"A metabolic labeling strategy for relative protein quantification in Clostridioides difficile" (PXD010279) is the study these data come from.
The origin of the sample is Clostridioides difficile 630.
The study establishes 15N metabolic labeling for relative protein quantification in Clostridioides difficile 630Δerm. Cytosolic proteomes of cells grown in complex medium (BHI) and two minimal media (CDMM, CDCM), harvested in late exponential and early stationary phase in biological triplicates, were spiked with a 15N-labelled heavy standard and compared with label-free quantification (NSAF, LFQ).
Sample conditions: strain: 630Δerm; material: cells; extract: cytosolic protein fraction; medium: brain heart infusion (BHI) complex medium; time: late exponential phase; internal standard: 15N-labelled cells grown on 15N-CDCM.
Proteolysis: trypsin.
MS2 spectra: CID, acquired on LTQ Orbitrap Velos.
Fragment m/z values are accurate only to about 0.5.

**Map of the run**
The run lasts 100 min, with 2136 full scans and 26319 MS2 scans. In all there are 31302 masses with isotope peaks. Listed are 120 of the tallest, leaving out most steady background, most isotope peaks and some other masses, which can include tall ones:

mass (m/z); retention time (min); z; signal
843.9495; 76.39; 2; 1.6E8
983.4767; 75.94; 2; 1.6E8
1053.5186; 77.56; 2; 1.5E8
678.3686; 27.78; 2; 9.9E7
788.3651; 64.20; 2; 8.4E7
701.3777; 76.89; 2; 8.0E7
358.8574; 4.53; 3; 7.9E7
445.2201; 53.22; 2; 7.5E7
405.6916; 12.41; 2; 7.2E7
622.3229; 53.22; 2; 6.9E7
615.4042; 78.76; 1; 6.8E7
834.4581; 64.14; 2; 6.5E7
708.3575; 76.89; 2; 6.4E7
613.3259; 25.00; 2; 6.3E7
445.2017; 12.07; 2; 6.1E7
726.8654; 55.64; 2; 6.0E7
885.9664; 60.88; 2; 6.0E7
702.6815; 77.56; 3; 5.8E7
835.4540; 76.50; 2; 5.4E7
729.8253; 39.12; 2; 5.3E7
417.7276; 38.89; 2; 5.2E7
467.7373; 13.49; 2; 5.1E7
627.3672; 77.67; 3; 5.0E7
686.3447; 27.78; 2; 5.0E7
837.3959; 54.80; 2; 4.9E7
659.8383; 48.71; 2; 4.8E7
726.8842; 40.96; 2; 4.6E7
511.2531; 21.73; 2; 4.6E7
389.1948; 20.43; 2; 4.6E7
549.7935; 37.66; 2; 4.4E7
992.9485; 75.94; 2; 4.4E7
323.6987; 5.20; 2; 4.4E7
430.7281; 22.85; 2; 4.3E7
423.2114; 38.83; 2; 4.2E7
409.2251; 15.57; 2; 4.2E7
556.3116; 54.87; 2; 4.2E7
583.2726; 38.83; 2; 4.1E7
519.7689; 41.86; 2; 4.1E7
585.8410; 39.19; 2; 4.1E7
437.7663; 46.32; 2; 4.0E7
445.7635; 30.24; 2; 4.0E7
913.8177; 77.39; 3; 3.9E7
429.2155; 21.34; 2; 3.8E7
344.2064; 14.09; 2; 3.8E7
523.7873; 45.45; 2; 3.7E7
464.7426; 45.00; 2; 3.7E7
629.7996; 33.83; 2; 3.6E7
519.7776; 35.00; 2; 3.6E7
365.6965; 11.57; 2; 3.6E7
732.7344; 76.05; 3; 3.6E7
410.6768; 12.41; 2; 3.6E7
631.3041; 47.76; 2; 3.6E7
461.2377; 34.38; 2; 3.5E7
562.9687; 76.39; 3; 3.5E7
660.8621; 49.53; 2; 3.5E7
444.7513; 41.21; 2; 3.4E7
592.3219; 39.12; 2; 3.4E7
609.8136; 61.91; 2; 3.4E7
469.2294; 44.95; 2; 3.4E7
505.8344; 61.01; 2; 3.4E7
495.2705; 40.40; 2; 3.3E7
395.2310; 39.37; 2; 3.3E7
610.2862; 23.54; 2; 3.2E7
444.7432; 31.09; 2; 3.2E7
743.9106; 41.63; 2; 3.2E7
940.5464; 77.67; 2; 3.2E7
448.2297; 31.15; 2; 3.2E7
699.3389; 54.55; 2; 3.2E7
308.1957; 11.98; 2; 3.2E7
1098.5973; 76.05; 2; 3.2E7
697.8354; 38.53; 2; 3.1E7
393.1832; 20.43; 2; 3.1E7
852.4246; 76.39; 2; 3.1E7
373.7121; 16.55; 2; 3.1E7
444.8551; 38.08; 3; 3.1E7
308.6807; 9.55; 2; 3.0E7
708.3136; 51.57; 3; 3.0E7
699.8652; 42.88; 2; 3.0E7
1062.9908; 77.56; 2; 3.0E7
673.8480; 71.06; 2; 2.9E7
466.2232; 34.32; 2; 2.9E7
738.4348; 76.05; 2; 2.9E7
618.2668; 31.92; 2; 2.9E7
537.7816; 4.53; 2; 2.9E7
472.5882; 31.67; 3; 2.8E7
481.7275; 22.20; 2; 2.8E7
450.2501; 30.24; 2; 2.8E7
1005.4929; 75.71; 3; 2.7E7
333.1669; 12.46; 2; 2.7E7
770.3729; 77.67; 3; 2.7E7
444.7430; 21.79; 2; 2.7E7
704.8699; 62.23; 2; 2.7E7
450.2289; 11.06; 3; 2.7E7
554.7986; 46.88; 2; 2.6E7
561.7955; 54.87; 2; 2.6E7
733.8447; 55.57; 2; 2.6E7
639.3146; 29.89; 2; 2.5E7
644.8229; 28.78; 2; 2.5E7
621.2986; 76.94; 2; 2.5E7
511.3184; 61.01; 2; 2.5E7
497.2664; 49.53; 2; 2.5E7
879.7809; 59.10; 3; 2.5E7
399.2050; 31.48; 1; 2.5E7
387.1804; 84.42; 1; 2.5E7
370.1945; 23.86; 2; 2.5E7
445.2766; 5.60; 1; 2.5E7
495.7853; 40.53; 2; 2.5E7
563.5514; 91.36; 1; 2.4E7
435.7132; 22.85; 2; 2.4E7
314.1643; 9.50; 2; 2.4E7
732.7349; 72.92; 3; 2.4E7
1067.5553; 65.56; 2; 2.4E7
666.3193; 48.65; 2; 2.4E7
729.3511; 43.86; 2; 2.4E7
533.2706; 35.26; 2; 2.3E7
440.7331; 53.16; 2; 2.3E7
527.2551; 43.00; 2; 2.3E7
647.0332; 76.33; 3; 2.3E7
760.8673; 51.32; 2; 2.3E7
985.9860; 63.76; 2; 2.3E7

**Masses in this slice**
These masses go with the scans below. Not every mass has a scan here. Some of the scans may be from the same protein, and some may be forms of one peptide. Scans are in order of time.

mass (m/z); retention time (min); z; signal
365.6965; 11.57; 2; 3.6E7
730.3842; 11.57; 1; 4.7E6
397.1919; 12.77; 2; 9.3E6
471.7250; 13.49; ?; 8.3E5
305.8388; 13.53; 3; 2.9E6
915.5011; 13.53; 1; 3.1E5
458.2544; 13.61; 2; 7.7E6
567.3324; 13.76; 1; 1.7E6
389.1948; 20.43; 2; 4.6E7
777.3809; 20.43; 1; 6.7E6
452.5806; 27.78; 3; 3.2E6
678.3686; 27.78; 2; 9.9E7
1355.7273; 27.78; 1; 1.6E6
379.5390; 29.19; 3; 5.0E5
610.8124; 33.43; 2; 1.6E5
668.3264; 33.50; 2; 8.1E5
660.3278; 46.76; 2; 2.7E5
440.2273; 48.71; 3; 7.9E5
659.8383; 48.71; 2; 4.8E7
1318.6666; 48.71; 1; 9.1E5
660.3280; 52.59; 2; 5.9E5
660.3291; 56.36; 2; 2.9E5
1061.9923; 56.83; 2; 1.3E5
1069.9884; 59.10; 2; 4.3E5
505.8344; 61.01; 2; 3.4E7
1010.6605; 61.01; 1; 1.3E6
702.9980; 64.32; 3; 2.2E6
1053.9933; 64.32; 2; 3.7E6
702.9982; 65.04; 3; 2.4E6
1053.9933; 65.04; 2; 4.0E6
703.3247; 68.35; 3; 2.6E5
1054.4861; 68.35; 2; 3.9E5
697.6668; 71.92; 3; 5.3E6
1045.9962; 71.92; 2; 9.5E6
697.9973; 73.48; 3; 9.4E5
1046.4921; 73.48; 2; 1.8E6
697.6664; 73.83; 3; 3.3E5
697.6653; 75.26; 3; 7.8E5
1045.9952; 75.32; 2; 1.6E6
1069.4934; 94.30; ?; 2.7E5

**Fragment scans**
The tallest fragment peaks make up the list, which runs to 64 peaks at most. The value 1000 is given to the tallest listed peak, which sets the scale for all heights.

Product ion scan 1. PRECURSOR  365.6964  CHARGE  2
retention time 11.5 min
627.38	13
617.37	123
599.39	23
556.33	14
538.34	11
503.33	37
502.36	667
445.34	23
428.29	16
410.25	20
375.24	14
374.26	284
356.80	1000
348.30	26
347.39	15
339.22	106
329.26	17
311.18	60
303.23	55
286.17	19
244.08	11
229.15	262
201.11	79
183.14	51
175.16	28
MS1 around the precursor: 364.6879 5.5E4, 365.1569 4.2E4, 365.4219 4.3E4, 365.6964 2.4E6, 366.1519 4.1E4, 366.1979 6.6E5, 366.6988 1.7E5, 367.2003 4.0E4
Call: LDGAAQR (99%)
Protein: Glyceraldehyde-3-phosphate dehydrogenase (gapA, Q181T9)
Fragment assignments:
ion	m/z
prec-H2O²⁺	356.80
y5	502.36
y3	374.26
b2	229.15
y6	617.37
b4-H2O	339.22
a2	201.11
y2	303.23
y5 13C	503.33
y1	175.16
y6-H2O	599.39
y4	445.34
b5-H2O	410.25
b6	556.33
y3 13C	375.24
b6-H2O	538.34

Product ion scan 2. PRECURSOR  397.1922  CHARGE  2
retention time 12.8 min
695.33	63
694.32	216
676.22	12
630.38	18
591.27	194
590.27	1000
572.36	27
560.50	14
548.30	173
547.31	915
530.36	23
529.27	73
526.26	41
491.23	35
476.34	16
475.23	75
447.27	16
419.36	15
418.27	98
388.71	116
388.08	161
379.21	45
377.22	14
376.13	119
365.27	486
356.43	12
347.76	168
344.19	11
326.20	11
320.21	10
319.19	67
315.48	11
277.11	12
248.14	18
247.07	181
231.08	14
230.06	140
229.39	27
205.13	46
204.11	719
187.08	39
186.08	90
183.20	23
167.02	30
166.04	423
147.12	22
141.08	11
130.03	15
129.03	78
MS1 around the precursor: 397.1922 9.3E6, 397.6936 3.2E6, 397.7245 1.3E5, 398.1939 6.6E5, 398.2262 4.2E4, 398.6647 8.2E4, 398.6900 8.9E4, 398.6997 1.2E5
Call: VM(+15.99)EVDGK (99%)
Protein: Glyceraldehyde-3-phosphate dehydrogenase (gapA, Q181T9)
Fragment assignments:
ion	m/z
b5	590.27
y5	547.31
y2	204.11
y6	694.32
b5 13C	591.27
b2	247.07
y5 13C	548.30
y6²⁺	347.76
prec-H2O²⁺	388.08
b2-NH3	230.06
b3	376.13
y4	418.27
y2-H2O	186.08
y1-H2O	129.03
b4	475.23
y5-H2O	529.27
y3	319.19
y6 13C	695.33
b5-H2O	572.36
y5-H2O 13C	530.36
y1	147.12
b4 13C	476.34
y4 13C	419.36
b3 13C	377.22

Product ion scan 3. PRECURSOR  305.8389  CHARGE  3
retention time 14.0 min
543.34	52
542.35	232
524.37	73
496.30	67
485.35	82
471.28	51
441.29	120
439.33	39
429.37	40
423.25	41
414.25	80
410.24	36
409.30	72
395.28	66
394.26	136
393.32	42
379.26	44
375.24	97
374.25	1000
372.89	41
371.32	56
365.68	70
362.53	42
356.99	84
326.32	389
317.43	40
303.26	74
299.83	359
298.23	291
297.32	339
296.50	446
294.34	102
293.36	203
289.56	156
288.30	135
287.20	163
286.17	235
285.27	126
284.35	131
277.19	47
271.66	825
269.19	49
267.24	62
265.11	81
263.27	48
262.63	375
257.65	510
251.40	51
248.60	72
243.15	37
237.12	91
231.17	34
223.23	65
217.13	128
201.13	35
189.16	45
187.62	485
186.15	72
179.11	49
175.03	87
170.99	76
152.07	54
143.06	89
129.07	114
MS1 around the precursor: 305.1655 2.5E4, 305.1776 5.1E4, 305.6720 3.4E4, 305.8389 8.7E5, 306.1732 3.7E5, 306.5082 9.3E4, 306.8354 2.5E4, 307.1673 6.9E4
Relative to scan 1, the neutral mass is about 185.12 Da heavier. Recurring here: scan 1's y1, y2 and y3. Shifted by that mass: scan 1's b2 to 414.25 (b4 here).
Call: GKLDGAAQR (99%)
Protein: Glyceraldehyde-3-phosphate dehydrogenase (gapA, Q181T9)
Fragment assignments:
ion	m/z
y3	374.25
b6²⁺	271.66
y3²⁺	187.62
prec-H2O³⁺	299.83
y2-NH3	286.17
b6	542.35
y3 13C	375.24
y1	175.03
b4	414.25
y2	303.26
b2	186.15
b6 13C	543.34
b5	471.28

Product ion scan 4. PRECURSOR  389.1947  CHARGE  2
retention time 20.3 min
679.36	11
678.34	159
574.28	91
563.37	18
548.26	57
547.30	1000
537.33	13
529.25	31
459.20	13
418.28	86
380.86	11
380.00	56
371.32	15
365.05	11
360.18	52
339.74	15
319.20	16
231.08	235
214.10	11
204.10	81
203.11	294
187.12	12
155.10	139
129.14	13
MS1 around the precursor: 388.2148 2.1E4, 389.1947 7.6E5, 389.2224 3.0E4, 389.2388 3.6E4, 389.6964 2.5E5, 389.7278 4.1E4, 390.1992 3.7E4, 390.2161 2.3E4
Compared with scan 2, the neutral mass is about 16.00 Da lighter. Shared peaks include scan 2's y3, y4 and y5. Shifted by that mass: scan 2's b2 to 231.08, b3 to 360.18, b4 to 459.20, b5 to 574.28, y6 to 678.34.
Call: VMEVDGK (99%)
Protein: Glyceraldehyde-3-phosphate dehydrogenase (gapA, Q181T9)
Fragment assignments:
ion	m/z
y5	547.30
a2	203.11
b2	231.08
y6	678.34
b5	574.28
y4	418.28
y5 13C	548.26
b3	360.18
y5-H2O	529.25
y3	319.20
b4	459.20
y6 13C	679.36

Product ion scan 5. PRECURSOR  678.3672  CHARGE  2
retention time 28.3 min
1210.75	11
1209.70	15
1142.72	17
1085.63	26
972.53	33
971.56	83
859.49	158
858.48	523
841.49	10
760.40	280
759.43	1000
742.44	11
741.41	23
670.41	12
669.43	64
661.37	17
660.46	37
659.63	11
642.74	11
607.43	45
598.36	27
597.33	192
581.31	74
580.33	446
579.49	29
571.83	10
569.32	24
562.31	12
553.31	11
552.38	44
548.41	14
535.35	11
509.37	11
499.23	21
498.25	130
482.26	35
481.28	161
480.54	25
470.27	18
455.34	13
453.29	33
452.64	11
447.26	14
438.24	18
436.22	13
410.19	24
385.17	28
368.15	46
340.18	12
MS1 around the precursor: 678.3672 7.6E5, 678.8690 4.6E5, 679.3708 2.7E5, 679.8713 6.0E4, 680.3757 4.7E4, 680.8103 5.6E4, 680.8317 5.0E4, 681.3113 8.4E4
Call: AAAGNIVPNTTGAAK (99%)
Protein: Glyceraldehyde-3-phosphate dehydrogenase (gapA, Q181T9)
Fragment assignments:
ion	m/z
y8	759.43
y9	858.48
b7-NH3	580.33
y8 13C	760.40
b7	597.33
b6-NH3	481.28
y9 13C	859.49
b6	498.25
y10	971.56
b7-NH3 13C	581.31
prec-H2O²⁺	669.43
b5-NH3	368.15
y13²⁺	607.43
b6-NH3 13C	482.26
y10 13C	972.53
b5	385.17
b7 13C	598.36
y11	1085.63
a7	569.32
y8-H2O	741.41
b6 13C	499.23
y5	447.26

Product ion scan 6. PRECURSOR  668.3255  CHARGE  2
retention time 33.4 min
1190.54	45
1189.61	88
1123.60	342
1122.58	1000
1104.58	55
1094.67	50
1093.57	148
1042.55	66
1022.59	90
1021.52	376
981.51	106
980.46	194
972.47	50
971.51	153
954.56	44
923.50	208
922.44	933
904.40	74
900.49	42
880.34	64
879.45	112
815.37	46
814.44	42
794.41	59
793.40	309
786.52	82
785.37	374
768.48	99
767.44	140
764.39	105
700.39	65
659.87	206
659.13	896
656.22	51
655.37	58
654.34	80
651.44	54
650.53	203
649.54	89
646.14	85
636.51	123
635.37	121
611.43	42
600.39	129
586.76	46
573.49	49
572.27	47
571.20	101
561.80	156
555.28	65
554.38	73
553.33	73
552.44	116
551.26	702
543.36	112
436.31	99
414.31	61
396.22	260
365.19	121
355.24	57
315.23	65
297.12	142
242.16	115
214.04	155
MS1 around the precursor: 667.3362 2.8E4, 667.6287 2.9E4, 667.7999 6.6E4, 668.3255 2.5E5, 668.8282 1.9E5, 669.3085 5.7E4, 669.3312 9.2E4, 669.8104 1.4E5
Call: NVTVEEIN(+0.98)AAM(+15.99)K (99%)
Protein: Glyceraldehyde-3-phosphate dehydrogenase (gapA, Q181T9)
Fragment assignments:
ion	m/z
y10	1122.58
y8	922.44
prec-H2O²⁺	659.13
y5	551.26
y9	1021.52
b7	785.37
y10 13C	1123.60
y7	793.40
b4-H2O	396.22
y8 13C	923.50
y10²⁺	561.80
b2	214.04
b9	971.51
b3-H2O	297.12
b7-H2O	767.44
y3	365.19
y5 13C	552.44
b5	543.36
y4	436.31
y9 13C	1022.59
b11	1189.61
b7 13C	786.52
b6-H2O	654.34
y8-H2O	904.40
b10	1042.55
b3	315.23
b4	414.31
y7 13C	794.41
y10-H2O	1104.58
b9 13C	972.47
b11 13C	1190.54
b9-NH3	954.56
b8	900.49
y11²⁺	611.43

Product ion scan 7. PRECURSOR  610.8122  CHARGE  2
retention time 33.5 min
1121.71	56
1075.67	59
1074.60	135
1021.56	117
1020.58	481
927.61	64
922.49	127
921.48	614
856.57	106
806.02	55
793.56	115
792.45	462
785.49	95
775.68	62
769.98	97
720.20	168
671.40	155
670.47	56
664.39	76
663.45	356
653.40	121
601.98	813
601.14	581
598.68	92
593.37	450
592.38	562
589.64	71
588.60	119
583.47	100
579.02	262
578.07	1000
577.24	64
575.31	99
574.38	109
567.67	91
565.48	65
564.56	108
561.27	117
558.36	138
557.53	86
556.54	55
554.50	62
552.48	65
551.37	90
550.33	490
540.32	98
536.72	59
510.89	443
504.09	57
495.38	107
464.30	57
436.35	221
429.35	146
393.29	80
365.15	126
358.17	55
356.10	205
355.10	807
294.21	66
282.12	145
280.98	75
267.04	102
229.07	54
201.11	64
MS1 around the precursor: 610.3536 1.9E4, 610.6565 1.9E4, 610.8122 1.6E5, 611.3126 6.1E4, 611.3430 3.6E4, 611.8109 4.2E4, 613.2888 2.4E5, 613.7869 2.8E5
Compared with scan 6, this peptide measures about 115.03 Da lighter. Recurring here: scan 6's y3 and y4. Shifted by that mass: scan 6's b8 to 785.49 (b7 here), b9 to 856.57 (b8 here), b10 to 927.61 (b9 here), b11 to 1074.60 (b10 here).
Call: VTVEEINAAM(+15.99)K (99%)
Protein: Glyceraldehyde-3-phosphate dehydrogenase (gapA, Q181T9)
Fragment assignments:
ion	m/z
prec-H2O²⁺	601.98
y8	921.48
y5	550.33
y9	1020.58
y7	792.45
y9²⁺	510.89
y6	663.45
y4	436.35
b6	671.40
b4	429.35
b5	558.36
b10	1074.60
y8 13C	922.49
y3	365.15
b6-H2O	653.40
y9 13C	1021.56
y10²⁺	561.27
y7 13C	793.56
b8	856.57
b5-H2O	540.32
b7	785.49
y5 13C	551.37
y6 13C	664.39
y2	294.21
b2	201.11
b9	927.61
b10 13C	1075.67
y10	1121.71

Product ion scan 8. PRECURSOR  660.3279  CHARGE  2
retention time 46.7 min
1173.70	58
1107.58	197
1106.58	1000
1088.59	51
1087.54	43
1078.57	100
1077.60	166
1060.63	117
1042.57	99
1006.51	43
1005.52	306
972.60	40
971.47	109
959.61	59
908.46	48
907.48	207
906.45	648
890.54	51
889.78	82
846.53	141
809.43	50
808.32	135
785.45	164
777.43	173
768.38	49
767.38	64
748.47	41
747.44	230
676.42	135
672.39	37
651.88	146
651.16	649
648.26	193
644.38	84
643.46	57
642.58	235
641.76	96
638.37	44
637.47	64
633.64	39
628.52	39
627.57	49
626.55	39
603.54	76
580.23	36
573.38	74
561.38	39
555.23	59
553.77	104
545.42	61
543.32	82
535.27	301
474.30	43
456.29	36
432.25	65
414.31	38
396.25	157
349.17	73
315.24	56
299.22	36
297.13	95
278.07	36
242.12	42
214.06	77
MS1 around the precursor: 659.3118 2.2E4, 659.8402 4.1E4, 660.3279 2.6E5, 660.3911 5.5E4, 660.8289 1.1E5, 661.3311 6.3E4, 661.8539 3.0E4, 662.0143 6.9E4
Compared with scan 6, this peptide measures about 16.00 Da lighter. Recurring here: that scan's b2, b3, b4, b5, b7, b9 and b10. Moved by the same mass: that scan's b11 to 1173.70, y3 to 349.17, y5 to 535.27, y7 to 777.43, y8 to 906.45.
Call: NVTVEEIN(+0.98)AAMK (95%)
Protein: Glyceraldehyde-3-phosphate dehydrogenase (gapA, Q181T9)
Fragment assignments:
ion	m/z
y10	1106.58
prec-H2O²⁺	651.16
y8	906.45
y9	1005.52
y5	535.27
y8 13C	907.48
y10 13C	1107.58
y6	648.26
y7	777.43
b7	785.45
b4-H2O	396.25
b9	971.47
y10²⁺	553.77
b10	1042.57
b3-H2O	297.13
a6	644.38
b5	543.32
b2	214.06
y3	349.17
b7-H2O	767.38
b11	1173.70
b3	315.24
y10-H2O	1088.59
y9 13C	1006.51
b9 13C	972.60
b4	414.31
b6	672.39
y2	278.07

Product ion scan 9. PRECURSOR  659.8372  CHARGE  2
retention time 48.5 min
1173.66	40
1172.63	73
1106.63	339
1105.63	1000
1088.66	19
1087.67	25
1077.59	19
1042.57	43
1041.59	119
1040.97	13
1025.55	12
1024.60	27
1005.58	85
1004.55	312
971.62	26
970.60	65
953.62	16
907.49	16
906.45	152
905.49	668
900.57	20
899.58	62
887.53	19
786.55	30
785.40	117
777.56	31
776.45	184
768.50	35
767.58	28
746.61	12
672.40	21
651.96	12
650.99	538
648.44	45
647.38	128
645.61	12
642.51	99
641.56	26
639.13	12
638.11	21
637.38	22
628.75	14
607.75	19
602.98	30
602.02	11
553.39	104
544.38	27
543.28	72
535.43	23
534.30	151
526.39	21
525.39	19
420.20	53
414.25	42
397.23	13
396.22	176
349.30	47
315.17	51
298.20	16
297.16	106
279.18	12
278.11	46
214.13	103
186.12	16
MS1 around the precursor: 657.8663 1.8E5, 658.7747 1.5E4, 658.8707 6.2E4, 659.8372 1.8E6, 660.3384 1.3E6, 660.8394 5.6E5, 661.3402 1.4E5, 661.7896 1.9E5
Compared with scan 8, this peptide measures about 0.98 Da lighter. The peaks in common include that scan's b3, b4, b5, b6, b7, y2, y3 and y10²⁺.
Call: NVTVEEINAAMK (99%)
Protein: Glyceraldehyde-3-phosphate dehydrogenase (gapA, Q181T9)
Fragment assignments:
ion	m/z
y10	1105.63
y8	905.49
prec-H2O²⁺	650.99
y10 13C	1106.63
y9	1004.55
y7	776.45
b4-H2O	396.22
y8 13C	906.45
y5	534.30
y6	647.38
b10	1041.59
b7	785.40
b3-H2O	297.16
y10²⁺	553.39
b2	214.13
y9 13C	1005.58
b11	1172.63
b5	543.28
b9	970.60
b8	899.58
y4	420.20
b3	315.17
y3	349.30
y2	278.11
y6 13C	648.44
b10 13C	1042.57
b4	414.25
b11 13C	1173.66
b7-NH3	768.50
y7 13C	777.56
b7 13C	786.55
y11²⁺	602.98
b7-H2O	767.58
b5 13C	544.38
b10-NH3	1024.60
b9 13C	971.62
y10-H2O	1087.67
y5 13C	535.43
b5-NH3	526.39
b6	672.40
b8 13C	900.57
a2	186.12
b10-NH3 13C	1025.55

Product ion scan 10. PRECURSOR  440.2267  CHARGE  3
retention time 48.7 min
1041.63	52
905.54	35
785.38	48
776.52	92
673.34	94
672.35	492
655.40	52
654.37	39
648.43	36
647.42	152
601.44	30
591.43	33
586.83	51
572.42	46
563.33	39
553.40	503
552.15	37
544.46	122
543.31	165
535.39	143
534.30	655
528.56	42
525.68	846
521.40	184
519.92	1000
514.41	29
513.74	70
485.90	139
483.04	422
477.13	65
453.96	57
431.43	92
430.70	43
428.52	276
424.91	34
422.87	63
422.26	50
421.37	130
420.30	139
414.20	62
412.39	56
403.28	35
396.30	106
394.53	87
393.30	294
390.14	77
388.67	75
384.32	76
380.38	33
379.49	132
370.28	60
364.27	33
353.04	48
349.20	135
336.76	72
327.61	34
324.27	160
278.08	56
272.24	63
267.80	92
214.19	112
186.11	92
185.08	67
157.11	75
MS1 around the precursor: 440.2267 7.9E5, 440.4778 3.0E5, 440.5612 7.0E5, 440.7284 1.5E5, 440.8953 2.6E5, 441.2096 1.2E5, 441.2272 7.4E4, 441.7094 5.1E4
Same neutral mass as scan 9, at another charge and at about the same time. The peaks in common include that scan's b10, y3, y4, y5, y6, y7, y8 and y10²⁺.
Call: NVTVEEINAAMK (99%)
Protein: Glyceraldehyde-3-phosphate dehydrogenase (gapA, Q181T9)
Fragment assignments:
ion	m/z
y5	534.30
y10²⁺	553.40
b6	672.35
b7²⁺	393.30
b10²⁺	521.40
b5	543.31
y6²⁺	324.27
y6	647.42
y5 13C	535.39
b9²⁺	485.90
y4	420.30
y3	349.20
b2	214.19
b4-H2O	396.30
b6 13C	673.34
a2	186.11
y5²⁺	267.80
y7	776.52
b7-H2O²⁺	384.32
y7²⁺	388.67
b6²⁺	336.76
b4	414.20
b10	1041.63
b11²⁺	586.83
b7	785.38
b6-H2O	654.37
y6 13C	648.43
y4-NH3	403.28
y8	905.54

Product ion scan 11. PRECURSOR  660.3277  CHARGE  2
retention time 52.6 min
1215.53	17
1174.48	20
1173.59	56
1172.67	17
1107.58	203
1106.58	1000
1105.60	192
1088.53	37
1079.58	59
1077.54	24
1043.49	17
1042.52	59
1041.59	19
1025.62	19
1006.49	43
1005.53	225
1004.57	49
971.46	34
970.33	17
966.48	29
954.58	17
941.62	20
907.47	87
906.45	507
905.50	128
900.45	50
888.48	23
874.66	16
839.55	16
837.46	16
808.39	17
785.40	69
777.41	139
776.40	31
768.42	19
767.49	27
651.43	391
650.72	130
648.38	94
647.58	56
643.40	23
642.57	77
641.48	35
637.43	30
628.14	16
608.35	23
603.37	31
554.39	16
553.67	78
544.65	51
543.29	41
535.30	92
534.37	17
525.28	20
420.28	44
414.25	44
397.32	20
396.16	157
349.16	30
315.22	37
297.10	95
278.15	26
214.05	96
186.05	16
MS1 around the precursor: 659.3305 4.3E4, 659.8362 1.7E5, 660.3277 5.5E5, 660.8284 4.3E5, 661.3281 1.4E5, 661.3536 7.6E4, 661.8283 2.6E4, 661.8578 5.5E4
The same precursor as scan 8, but 6 min later. Shared peaks include that scan's y2, y3, y5, y6, y7, y8, y9 and y10.
Call: NVTVEEIN(+0.98)AAMK (99%)
Protein: Glyceraldehyde-3-phosphate dehydrogenase (gapA, Q181T9)
Fragment assignments:
ion	m/z
y10	1106.58
y8	906.45
prec-H2O²⁺	651.43
y9	1005.53
y10 13C	1107.58
b4-H2O	396.16
y7	777.41
b2	214.05
b3-H2O	297.10
y6	648.38
y5	535.30
y8 13C	907.47
b7	785.40
b10	1042.52
b11	1173.59
b8	900.45
b4	414.25
y4	420.28
y9 13C	1006.49
b5	543.29
y10-H2O	1088.53
b3	315.22
b9	971.46
y11²⁺	603.37
y3	349.16
b7-H2O	767.49
y2	278.15
y8-H2O	888.48
b5-H2O	525.28
b11 13C	1174.48
b10 13C	1043.49

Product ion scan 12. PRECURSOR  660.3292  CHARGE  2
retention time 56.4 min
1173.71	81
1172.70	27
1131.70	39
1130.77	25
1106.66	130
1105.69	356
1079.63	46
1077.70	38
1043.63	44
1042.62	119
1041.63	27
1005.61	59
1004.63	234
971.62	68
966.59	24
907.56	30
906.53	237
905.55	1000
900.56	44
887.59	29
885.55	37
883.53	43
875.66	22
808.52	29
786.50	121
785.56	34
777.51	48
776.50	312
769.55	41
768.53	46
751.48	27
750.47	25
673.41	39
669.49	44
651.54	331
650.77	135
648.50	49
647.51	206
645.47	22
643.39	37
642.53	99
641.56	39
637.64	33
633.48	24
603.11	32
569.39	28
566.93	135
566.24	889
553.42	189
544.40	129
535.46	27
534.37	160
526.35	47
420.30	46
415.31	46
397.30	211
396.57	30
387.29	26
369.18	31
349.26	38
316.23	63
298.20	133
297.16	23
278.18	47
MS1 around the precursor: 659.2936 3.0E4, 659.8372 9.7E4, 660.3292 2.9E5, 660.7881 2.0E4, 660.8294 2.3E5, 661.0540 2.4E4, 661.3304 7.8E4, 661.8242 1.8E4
The same precursor as scan 8, but 10 min later. A modification may sit on another residue here, which would move the fragments between the two sites. The peaks in common include that scan's b9, b10, b11, y2, y3 and y10²⁺.
Call: N(+0.98)VTVEEINAAMK (98%)
Protein: Glyceraldehyde-3-phosphate dehydrogenase (gapA, Q181T9)
Fragment assignments:
ion	m/z
y8	905.55
y10	1105.69
prec-H2O²⁺	651.54
y7	776.50
y8 13C	906.53
y9	1004.63
b4-H2O	397.30
y6	647.51
y10²⁺	553.42
y5	534.37
b3-H2O	298.20
y10 13C	1106.66
b5	544.40
b7	786.50
b10	1042.62
b11	1173.71
b9	971.62
b3	316.23
y9 13C	1005.61
y6 13C	648.50
y7 13C	777.51
y2	278.18
b5-H2O	526.35
b4	415.31
y4	420.30
b7-H2O	768.53
b10 13C	1043.63
b8	900.56
b8-NH3	883.53
b6	673.41
y3	349.26
y8-H2O	887.59
y5 13C	535.46
a4	387.29

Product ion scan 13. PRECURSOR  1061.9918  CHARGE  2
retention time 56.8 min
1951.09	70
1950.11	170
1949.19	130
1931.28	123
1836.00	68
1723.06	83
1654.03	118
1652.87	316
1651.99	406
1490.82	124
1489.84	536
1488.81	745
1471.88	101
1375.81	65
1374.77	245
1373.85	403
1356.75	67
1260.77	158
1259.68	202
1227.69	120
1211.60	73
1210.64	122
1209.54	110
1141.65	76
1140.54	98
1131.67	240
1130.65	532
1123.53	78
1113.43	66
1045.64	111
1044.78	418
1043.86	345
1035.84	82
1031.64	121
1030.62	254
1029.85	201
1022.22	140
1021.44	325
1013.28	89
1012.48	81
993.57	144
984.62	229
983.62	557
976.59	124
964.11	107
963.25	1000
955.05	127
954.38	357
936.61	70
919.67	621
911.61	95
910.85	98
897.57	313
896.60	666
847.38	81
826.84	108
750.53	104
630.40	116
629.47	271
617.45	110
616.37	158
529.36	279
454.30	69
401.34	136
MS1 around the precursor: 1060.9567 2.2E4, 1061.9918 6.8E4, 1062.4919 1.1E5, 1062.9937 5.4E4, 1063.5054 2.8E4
Call: no peptide assigned

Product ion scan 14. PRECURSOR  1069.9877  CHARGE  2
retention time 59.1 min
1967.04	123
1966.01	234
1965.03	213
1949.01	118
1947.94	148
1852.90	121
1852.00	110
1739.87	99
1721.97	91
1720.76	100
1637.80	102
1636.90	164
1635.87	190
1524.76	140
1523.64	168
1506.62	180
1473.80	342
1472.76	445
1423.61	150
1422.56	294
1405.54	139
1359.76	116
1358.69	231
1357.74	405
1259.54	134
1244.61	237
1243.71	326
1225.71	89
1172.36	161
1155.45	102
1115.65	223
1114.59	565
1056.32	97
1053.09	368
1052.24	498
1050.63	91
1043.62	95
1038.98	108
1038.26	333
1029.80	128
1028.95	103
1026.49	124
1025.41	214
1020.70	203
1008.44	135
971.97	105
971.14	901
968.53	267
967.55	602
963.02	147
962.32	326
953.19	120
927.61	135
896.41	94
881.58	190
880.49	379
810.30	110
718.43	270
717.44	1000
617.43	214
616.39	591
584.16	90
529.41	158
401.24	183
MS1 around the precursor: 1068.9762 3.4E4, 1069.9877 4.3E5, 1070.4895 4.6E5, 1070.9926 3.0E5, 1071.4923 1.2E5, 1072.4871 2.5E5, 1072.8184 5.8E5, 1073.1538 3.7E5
Call: VVSW(+31.99)YDNEM(+15.99)SYTSQLIR (90%)
Protein: Glyceraldehyde-3-phosphate dehydrogenase (gapA, Q181T9)
Fragment assignments:
ion	m/z
y6	717.44
y15²⁺	971.14
y8	967.55
y5	616.39
y9	1114.59
y12	1472.76
y11	1357.74
y7	880.49
y12 13C	1473.80
y10	1243.71
b11	1422.56
y6 13C	718.43
y8 13C	968.53
y10 13C	1244.61
b16 13C	1966.01
y11 13C	1358.69
y9 13C	1115.65
y5 13C	617.43
b8	1025.41
b16	1965.03
y16²⁺	1020.70
y7 13C	881.58
y13	1635.87
y3	401.24
b12-NH3	1506.62
b12	1523.64
y13 13C	1636.90
b9	1172.36
y4	529.41
b11 13C	1423.61
b16-NH3	1947.94
b12 13C	1524.76
b11-NH3	1405.54
y14²⁺	927.61
b8-NH3	1008.44
b10	1259.54
b8 13C	1026.49
b16-NH3 13C	1949.01
b9-NH3	1155.45
b14-H2O	1720.76
b7	896.41

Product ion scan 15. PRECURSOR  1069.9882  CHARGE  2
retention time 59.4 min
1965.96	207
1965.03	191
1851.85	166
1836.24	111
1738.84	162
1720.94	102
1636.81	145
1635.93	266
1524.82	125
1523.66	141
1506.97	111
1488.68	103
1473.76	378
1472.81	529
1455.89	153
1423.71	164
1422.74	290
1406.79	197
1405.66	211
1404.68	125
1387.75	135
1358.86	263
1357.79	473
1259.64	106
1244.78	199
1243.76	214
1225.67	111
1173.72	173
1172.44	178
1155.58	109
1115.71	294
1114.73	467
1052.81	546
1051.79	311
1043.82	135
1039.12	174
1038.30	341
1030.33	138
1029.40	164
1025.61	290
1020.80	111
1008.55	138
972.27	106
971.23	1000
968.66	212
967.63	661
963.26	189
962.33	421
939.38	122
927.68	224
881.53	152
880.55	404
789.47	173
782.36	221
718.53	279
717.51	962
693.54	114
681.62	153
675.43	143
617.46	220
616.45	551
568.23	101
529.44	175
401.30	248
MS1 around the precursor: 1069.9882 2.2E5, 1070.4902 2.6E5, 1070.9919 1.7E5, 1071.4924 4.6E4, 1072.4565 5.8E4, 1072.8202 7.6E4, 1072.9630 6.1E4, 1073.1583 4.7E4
Same precursor as scan 14 and at about the same time. The peaks in common include that scan's y9, y10, y11, y12, y13, y14²⁺, y15²⁺ and y16²⁺.
Call: VVSW(+31.99)YDNEM(+15.99)SYTSQLIR (90%)
Protein: Glyceraldehyde-3-phosphate dehydrogenase (gapA, Q181T9)
Fragment assignments:
ion	m/z
y15²⁺	971.23
y6	717.51
y8	967.63
y5	616.45
y12	1472.81
y11	1357.79
y9	1114.73
y15-H2O²⁺	962.33
y7	880.55
y12 13C	1473.76
y9 13C	1115.71
b8	1025.61
b11	1422.74
y6 13C	718.53
y13	1635.93
y11 13C	1358.86
y3	401.30
y14²⁺	927.68
b6	782.36
y5 13C	617.46
y10	1243.76
y8 13C	968.66
b11-NH3	1405.66
b16 13C	1965.96
y10 13C	1244.78
b11-NH3 13C	1406.79
b16	1965.03
b9	1172.44
y4	529.44
b15	1851.85
b11 13C	1423.71
b14	1738.84
y7 13C	881.53
y13 13C	1636.81
b12	1523.66
b8-NH3	1008.55
b11-H2O	1404.68
b12 13C	1524.82
y10-H2O	1225.67
y16²⁺	1020.80
b9-NH3	1155.58
b10	1259.64
b14-H2O	1720.94

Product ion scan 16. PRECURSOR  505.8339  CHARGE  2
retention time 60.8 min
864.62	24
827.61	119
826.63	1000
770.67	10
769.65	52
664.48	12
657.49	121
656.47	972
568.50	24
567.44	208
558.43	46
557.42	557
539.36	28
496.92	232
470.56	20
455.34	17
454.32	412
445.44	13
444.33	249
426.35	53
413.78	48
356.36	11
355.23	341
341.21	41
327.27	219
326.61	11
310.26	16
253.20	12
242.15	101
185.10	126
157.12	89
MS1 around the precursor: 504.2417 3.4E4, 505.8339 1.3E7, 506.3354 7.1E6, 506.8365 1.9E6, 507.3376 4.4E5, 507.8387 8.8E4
Call: AIGLVIPSLK (99%)
Protein: Glyceraldehyde-3-phosphate dehydrogenase (gapA, Q181T9)
Fragment assignments:
ion	m/z
y8	826.63
y6	656.47
y5	557.42
b5	454.32
b4	355.23
y4	444.33
prec-H2O²⁺	496.92
a4	327.27
b6	567.44
b2	185.10
y6 13C	657.49
y8 13C	827.61
b3	242.15
a2	157.12
y7	769.65
y8²⁺	413.78
y5 13C	558.43
y5-H2O	539.36
b9	864.62
b6 13C	568.50
b5 13C	455.34
y4 13C	445.44
b7	664.48
b4 13C	356.36
y7 13C	770.67

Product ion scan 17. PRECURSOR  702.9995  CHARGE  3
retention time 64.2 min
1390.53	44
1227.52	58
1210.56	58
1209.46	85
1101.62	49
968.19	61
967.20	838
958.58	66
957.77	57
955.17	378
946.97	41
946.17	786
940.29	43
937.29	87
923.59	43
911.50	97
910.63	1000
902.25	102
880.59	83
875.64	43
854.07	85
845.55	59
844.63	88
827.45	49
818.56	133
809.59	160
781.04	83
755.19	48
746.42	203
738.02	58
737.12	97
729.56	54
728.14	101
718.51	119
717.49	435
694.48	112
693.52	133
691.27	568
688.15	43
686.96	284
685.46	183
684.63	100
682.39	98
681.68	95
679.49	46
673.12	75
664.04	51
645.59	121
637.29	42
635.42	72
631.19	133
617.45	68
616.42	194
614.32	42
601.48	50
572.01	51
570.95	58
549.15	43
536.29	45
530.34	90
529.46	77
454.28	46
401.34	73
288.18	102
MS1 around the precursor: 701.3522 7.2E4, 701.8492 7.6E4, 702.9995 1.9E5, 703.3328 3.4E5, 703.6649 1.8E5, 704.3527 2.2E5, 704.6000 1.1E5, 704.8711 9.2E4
Against scan 14, this peptide measures about 31.98 Da lighter. Shared peaks include scan 14's y3, y4, y5, y6 and y7. Shifted by that mass, divided by the ion's charge: scan 14's b10 to 1227.52, b11 to 1390.53, y15²⁺ to 955.17.
Call: VVSWYDNEM(+15.99)SYTSQLIR (99%)
Protein: Glyceraldehyde-3-phosphate dehydrogenase (gapA, Q181T9)
Fragment assignments:
ion	m/z
b15²⁺	910.63
b16²⁺	967.20
y15-H2O²⁺	946.17
y6	717.49
y15²⁺	955.17
b11-H2O²⁺	686.96
b12²⁺	746.42
y5	616.42
y13-H2O²⁺	809.59
y13²⁺	818.56
y6 13C	718.51
y2	288.18
y12²⁺	737.12
b14²⁺	854.07
b10-H2O	1209.46
y7	880.59
b13-H2O²⁺	781.04
y4	529.46
y3	401.34
b5	635.42
y5 13C	617.45
b10	1227.52
b10-H2O 13C	1210.56
b9²⁺	570.95
b4-H2O	454.28
y11²⁺	679.49
b11	1390.53
b10²⁺	614.32

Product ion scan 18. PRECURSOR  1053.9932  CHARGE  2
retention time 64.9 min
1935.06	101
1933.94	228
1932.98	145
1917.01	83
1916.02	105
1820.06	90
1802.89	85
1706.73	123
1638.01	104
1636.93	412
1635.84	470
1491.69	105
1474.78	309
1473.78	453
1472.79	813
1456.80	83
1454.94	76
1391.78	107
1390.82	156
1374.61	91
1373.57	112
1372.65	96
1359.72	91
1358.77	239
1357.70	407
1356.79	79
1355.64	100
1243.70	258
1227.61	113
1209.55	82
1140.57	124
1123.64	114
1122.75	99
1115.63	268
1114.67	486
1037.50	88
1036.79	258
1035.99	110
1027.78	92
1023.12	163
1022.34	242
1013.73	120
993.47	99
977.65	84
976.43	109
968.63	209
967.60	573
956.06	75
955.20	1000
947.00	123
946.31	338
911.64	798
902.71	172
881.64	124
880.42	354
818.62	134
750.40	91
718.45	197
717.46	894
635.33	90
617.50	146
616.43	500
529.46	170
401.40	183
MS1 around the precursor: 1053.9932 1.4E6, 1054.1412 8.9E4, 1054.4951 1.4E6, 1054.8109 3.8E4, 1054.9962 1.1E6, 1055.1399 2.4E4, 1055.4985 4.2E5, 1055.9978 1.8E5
Same neutral mass as scan 17, in a different charge state. Recurring here: that scan's b10, y3, y4, y5, y6, y7, y13²⁺ and y15²⁺.
Call: VVSWYDNEM(+15.99)SYTSQLIR (99%)
Protein: Glyceraldehyde-3-phosphate dehydrogenase (gapA, Q181T9)
Fragment assignments:
ion	m/z
y15²⁺	955.20
y6	717.46
y12	1472.79
y14²⁺	911.64
y8	967.60
y5	616.43
y9	1114.67
y13	1635.84
y12 13C	1473.78
y13 13C	1636.93
y11	1357.70
y7	880.42
y9 13C	1115.63
y10	1243.70
y11 13C	1358.77
y8 13C	968.63
y6 13C	718.45
y3	401.40
y4	529.46
y5 13C	617.50
b16	1932.98
y13²⁺	818.62
b9	1140.57
b14	1706.73
b10	1227.61
b11-NH3	1373.57
b8-NH3	976.43
b12	1491.69
b16-NH3	1916.02
b8	993.47
b11-H2O	1372.65
b11-NH3 13C	1374.61
b6	750.40
b5	635.33
b15-NH3	1802.89
b16-NH3 13C	1917.01
b10-H2O	1209.55
y12-H2O	1454.94

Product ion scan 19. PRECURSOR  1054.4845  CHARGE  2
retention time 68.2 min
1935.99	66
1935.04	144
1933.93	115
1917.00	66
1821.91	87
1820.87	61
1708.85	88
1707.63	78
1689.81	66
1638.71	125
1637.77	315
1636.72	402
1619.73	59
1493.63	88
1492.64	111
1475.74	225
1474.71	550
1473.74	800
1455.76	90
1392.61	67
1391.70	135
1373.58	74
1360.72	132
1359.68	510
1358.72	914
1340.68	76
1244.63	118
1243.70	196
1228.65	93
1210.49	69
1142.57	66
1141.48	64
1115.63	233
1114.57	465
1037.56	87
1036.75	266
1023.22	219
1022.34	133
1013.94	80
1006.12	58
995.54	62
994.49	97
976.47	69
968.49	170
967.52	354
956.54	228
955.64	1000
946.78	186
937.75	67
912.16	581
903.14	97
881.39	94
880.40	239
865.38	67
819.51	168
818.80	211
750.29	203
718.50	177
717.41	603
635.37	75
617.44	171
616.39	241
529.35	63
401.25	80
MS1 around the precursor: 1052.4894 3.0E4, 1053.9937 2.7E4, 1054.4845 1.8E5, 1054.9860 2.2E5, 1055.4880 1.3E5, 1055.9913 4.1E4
Compared with scan 17, the neutral mass is about 0.98 Da heavier. Recurring here: scan 17's b5, y3, y4, y5, y6, y7, y13²⁺ and y15²⁺.
Call: VVSWYDN(+0.98)EM(+15.99)SYTSQLIR (99%)
Protein: Glyceraldehyde-3-phosphate dehydrogenase (gapA, Q181T9)
Fragment assignments:
ion	m/z
y15²⁺	955.64
y11	1358.72
y12	1473.74
y6	717.41
y14²⁺	912.16
y12 13C	1474.71
y11 13C	1359.68
y9	1114.57
y13	1636.72
y8	967.52
y13 13C	1637.77
y5	616.39
y7	880.40
y9 13C	1115.63
y13²⁺	818.80
b6	750.29
y10	1243.70
y6 13C	718.50
y8 13C	968.49
b16 13C	1935.04
b11	1391.70
y10 13C	1244.63
b16	1933.93
b12	1492.64
b8	994.49
y14-H2O²⁺	903.14
y7 13C	881.39
b12 13C	1493.63
y3	401.25
b14	1707.63
y11-H2O	1340.68
b5	635.37
b11-H2O	1373.58
b8-H2O	976.47
b10-H2O	1210.49
b11 13C	1392.61
b7	865.38
b14-H2O	1689.81
b16-NH3	1917.00
b9	1141.48
y4	529.35
b8 13C	995.54
b15	1820.87
y13-NH3	1619.73

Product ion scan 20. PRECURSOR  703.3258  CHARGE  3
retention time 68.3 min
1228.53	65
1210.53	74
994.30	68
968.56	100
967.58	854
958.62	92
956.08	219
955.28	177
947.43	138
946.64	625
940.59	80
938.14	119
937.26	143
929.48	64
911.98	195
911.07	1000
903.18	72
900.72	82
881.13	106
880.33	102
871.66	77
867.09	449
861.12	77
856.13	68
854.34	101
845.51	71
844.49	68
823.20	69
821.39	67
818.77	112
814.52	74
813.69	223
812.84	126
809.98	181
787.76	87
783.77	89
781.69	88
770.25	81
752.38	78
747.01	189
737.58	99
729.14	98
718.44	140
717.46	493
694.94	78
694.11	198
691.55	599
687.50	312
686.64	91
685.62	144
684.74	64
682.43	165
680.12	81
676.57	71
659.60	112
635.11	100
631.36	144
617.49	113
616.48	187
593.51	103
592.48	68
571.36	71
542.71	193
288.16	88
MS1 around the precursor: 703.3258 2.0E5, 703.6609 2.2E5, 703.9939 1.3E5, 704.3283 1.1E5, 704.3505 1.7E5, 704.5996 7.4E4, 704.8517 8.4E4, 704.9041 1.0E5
Same neutral mass as scan 19, at another charge and at about the same time. Recurring here: scan 19's b8, y5, y6, y7, y13²⁺ and y15²⁺.
Call: VVSWYDN(+0.98)EM(+15.99)SYTSQLIR (95%)
Protein: Glyceraldehyde-3-phosphate dehydrogenase (gapA, Q181T9)
Fragment assignments:
ion	m/z
b15²⁺	911.07
y8 or b16²⁺	967.58
y15-H2O²⁺	946.64
y6	717.46
b11-H2O²⁺	687.50
b12²⁺	747.01
y5	616.48
y15²⁺	955.28
y6 13C	718.44
y13²⁺	818.77
y7	880.33
b14²⁺	854.34
y12²⁺	737.58
b16-H2O²⁺	958.62
y2	288.16
y11²⁺	680.12
b10-H2O	1210.53
b14-H2O²⁺	845.51
b9²⁺	571.36
b8	994.30
b10	1228.53

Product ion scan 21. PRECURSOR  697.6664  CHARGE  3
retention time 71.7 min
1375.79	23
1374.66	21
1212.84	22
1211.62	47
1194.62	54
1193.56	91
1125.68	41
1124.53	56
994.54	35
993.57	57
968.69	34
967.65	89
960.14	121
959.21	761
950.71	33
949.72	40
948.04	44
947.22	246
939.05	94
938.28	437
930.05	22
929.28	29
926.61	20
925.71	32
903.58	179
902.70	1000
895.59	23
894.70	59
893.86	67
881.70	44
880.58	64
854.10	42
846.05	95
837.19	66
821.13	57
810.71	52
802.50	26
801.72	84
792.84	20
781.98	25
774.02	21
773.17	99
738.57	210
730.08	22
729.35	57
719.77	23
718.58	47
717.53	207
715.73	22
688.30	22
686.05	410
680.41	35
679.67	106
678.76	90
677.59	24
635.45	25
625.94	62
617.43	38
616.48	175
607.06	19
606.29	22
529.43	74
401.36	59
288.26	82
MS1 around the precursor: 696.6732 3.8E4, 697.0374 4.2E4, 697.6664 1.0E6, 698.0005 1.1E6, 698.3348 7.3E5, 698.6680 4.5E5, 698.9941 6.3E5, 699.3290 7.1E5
Against scan 18, the neutral mass is about 15.99 Da lighter. Recurring here: scan 18's b5, b8, y3, y4, y5, y6, y7 and y8. Moved by the same mass, divided by the ion's charge: that scan's b9 to 1124.53, b10 to 1211.62, y15²⁺ to 947.22.
Call: VVSWYDNEMSYTSQLIR (99%)
Protein: Glyceraldehyde-3-phosphate dehydrogenase (gapA, Q181T9)
Fragment assignments:
ion	m/z
b15²⁺	902.70
b16²⁺	959.21
y15-H2O²⁺	938.28
y15²⁺	947.22
b12²⁺	738.57
y6	717.53
y5	616.48
b13-H2O²⁺	773.17
b14²⁺	846.05
b10-H2O	1193.56
b11-H2O²⁺	678.76
y8	967.65
y13-H2O²⁺	801.72
y2	288.26
y4	529.43
y7	880.58
y3	401.36
b8	993.57
b9	1124.53
b10-H2O 13C	1194.62
b10	1211.62
y6 13C	718.58
y7 13C	881.70
b9 13C	1125.68
b8 13C	994.54
y8 13C	968.69
b5	635.45
b13²⁺	781.98
b10²⁺	606.29
b11	1374.66

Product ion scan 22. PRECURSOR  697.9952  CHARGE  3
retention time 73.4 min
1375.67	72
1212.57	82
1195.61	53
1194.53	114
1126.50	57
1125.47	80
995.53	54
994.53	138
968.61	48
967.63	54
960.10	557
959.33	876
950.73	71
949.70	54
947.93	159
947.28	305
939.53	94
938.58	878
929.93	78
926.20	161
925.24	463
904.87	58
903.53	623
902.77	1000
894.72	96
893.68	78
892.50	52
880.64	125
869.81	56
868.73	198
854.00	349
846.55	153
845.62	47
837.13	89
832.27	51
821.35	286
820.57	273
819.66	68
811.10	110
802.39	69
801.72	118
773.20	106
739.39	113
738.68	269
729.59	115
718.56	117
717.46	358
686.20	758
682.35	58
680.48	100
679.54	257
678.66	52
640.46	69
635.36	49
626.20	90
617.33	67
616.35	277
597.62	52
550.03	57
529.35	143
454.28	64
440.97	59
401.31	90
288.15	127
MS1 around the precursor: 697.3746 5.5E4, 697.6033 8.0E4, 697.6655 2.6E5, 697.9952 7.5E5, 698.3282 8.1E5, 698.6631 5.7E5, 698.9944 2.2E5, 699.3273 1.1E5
Relative to scan 21, the neutral mass is about 0.99 Da heavier. Recurring here: scan 21's y2, y3, y4, y5, y6, y7, y8 and y15²⁺.
Call: VVSWYDN(+0.98)EMSYTSQLIR (95%)
Protein: Glyceraldehyde-3-phosphate dehydrogenase (gapA, Q181T9)
Fragment assignments:
ion	m/z
b15²⁺	902.77
y15-H2O²⁺	938.58
b16²⁺	959.33
y6	717.46
y15²⁺	947.28
y5	616.35
b12²⁺	738.68
b11-H2O²⁺	679.54
b14²⁺	846.55
y4	529.35
b8	994.53
y2	288.15
y7	880.64
y6 13C	718.56
y12²⁺	729.59
b10-H2O	1194.53
y13²⁺	811.10
y3	401.31
b10	1212.57
b9	1125.47
b11	1375.67
b4-H2O	454.28
y7²⁺	440.97
b9 13C	1126.50
y9²⁺	550.03
b8 13C	995.53
y8	967.63
b10-H2O 13C	1195.61
b5	635.36

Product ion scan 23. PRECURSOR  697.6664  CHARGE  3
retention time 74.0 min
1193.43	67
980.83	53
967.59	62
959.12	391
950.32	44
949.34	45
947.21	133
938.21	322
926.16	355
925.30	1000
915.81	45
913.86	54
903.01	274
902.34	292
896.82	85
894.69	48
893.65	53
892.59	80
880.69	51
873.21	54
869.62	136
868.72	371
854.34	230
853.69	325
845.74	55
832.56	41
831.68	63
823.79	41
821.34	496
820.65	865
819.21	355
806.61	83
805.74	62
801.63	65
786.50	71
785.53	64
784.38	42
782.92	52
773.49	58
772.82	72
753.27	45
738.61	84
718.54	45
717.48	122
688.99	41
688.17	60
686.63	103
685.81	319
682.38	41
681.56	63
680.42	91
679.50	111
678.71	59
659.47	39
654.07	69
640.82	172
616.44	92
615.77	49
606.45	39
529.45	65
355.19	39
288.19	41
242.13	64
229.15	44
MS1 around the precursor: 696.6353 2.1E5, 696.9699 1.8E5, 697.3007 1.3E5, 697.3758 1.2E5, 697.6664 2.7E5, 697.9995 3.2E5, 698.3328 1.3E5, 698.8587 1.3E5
The same precursor as scan 21, but 2 min later. The peaks in common include scan 21's b15²⁺, b16²⁺, y2, y4, y5, y6, y8 and y15²⁺.
Call: VVSWYDNEMSYTSQLIR (90%)
Protein: Glyceraldehyde-3-phosphate dehydrogenase (gapA, Q181T9)
Fragment assignments:
ion	m/z
b16²⁺	959.12
b15²⁺	902.34
y15²⁺	947.21
y6	717.48
y5	616.44
b12²⁺	738.61
y4	529.45
y8	967.59
y6 13C	718.54
y2	288.19

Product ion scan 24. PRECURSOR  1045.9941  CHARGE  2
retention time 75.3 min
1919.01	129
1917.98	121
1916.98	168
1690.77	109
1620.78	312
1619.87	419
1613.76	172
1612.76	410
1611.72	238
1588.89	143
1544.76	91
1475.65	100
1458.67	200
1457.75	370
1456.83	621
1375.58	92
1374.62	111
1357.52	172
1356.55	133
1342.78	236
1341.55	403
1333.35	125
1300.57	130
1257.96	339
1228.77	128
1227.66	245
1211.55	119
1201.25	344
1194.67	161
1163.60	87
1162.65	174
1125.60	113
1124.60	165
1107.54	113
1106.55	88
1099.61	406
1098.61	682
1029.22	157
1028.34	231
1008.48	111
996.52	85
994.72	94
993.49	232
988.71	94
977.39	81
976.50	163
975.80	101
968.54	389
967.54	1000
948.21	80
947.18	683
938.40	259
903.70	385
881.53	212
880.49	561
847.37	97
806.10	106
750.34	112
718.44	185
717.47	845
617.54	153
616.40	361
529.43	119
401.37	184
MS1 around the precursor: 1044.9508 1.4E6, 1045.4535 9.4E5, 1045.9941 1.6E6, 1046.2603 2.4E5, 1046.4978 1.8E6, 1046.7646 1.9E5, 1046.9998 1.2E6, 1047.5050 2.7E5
Same neutral mass as scan 21, in a different charge state, but 4 min later. The peaks in common include that scan's b11, y3, y4, y5, y6, y7, y8 and y15²⁺.
Call: VVSWYDNEMSYTSQLIR (99%)
Protein: Glyceraldehyde-3-phosphate dehydrogenase (gapA, Q181T9)
Fragment assignments:
ion	m/z
y8	967.54
y6	717.47
y15²⁺	947.18
y9	1098.61
y12	1456.83
y7	880.49
y13	1619.87
y9 13C	1099.61
y11	1341.55
y8 13C	968.54
y14²⁺	903.70
y12 13C	1457.75
y5	616.40
y13 13C	1620.78
y10	1227.66
b8	993.49
y7 13C	881.53
y6 13C	718.44
y3	401.37
b11-NH3	1357.52
b16	1916.98
b9	1124.60
b8-NH3	976.50
y5 13C	617.54
b11-H2O	1356.55
y10 13C	1228.77
b16 13C	1917.98
b10	1211.55
y4	529.43
b9-NH3	1107.54
b9 13C	1125.60
b6	750.34
b11	1374.62
b14	1690.77
b12	1475.65
b7-NH3	847.37
b11 13C	1375.58
b13-H2O	1544.76
b9-H2O	1106.55
y16²⁺	996.52
b8-NH3 13C	977.39

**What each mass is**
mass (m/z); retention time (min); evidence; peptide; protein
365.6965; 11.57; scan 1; LDGAAQR; gapA
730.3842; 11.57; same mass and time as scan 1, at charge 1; LDGAAQR; gapA
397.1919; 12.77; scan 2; VM(+15.99)EVDGK; gapA
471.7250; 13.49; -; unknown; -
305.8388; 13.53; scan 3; GKLDGAAQR; gapA
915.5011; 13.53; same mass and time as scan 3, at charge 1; GKLDGAAQR; gapA
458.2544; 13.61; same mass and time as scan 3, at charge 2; GKLDGAAQR; gapA
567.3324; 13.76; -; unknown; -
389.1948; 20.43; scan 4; VMEVDGK; gapA
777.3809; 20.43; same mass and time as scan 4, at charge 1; VMEVDGK; gapA
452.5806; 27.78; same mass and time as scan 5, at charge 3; AAAGNIVPNTTGAAK; gapA
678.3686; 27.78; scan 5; AAAGNIVPNTTGAAK; gapA
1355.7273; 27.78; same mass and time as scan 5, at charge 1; AAAGNIVPNTTGAAK; gapA
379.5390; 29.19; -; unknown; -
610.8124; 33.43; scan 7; VTVEEINAAM(+15.99)K; gapA
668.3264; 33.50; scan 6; NVTVEEIN(+0.98)AAM(+15.99)K; gapA
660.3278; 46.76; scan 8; NVTVEEIN(+0.98)AAMK; gapA
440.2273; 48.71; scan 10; NVTVEEINAAMK; gapA
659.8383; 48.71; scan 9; NVTVEEINAAMK; gapA
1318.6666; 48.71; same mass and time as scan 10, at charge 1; NVTVEEINAAMK; gapA
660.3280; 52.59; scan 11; NVTVEEIN(+0.98)AAMK; gapA
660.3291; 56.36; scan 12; N(+0.98)VTVEEINAAMK; gapA
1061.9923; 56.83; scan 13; unknown; -
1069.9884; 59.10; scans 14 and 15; VVSW(+31.99)YDNEM(+15.99)SYTSQLIR; gapA
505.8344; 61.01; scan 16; AIGLVIPSLK; gapA
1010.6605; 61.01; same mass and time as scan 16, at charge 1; AIGLVIPSLK; gapA
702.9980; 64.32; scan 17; VVSWYDNEM(+15.99)SYTSQLIR; gapA
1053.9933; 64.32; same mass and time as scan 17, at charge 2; VVSWYDNEM(+15.99)SYTSQLIR; gapA
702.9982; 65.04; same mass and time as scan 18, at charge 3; VVSWYDNEM(+15.99)SYTSQLIR; gapA
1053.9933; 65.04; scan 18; VVSWYDNEM(+15.99)SYTSQLIR; gapA
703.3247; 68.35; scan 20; VVSWYDN(+0.98)EM(+15.99)SYTSQLIR; gapA
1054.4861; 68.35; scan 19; VVSWYDN(+0.98)EM(+15.99)SYTSQLIR; gapA
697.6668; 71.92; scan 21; VVSWYDNEMSYTSQLIR; gapA
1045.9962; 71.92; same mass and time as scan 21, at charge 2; VVSWYDNEMSYTSQLIR; gapA
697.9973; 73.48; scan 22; VVSWYDN(+0.98)EMSYTSQLIR; gapA
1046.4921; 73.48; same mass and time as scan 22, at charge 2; VVSWYDN(+0.98)EMSYTSQLIR; gapA
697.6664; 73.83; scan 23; VVSWYDNEMSYTSQLIR; gapA
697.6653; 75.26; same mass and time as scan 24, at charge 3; VVSWYDNEMSYTSQLIR; gapA
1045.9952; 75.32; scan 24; VVSWYDNEMSYTSQLIR; gapA
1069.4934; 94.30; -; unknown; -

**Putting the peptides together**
- Scans 1, 2, 3, 4, 5, 6, 7, 8, 9, 10, 11, 12, 14, 15, 16, 17, 18, 19, 20, 21, 22, 23 and 24: 8 peptides of Glyceraldehyde-3-phosphate dehydrogenase (gapA, Q181T9). These scans cover residues 201-234, 252-263, 298-304 and 309-325 of its 335 residues.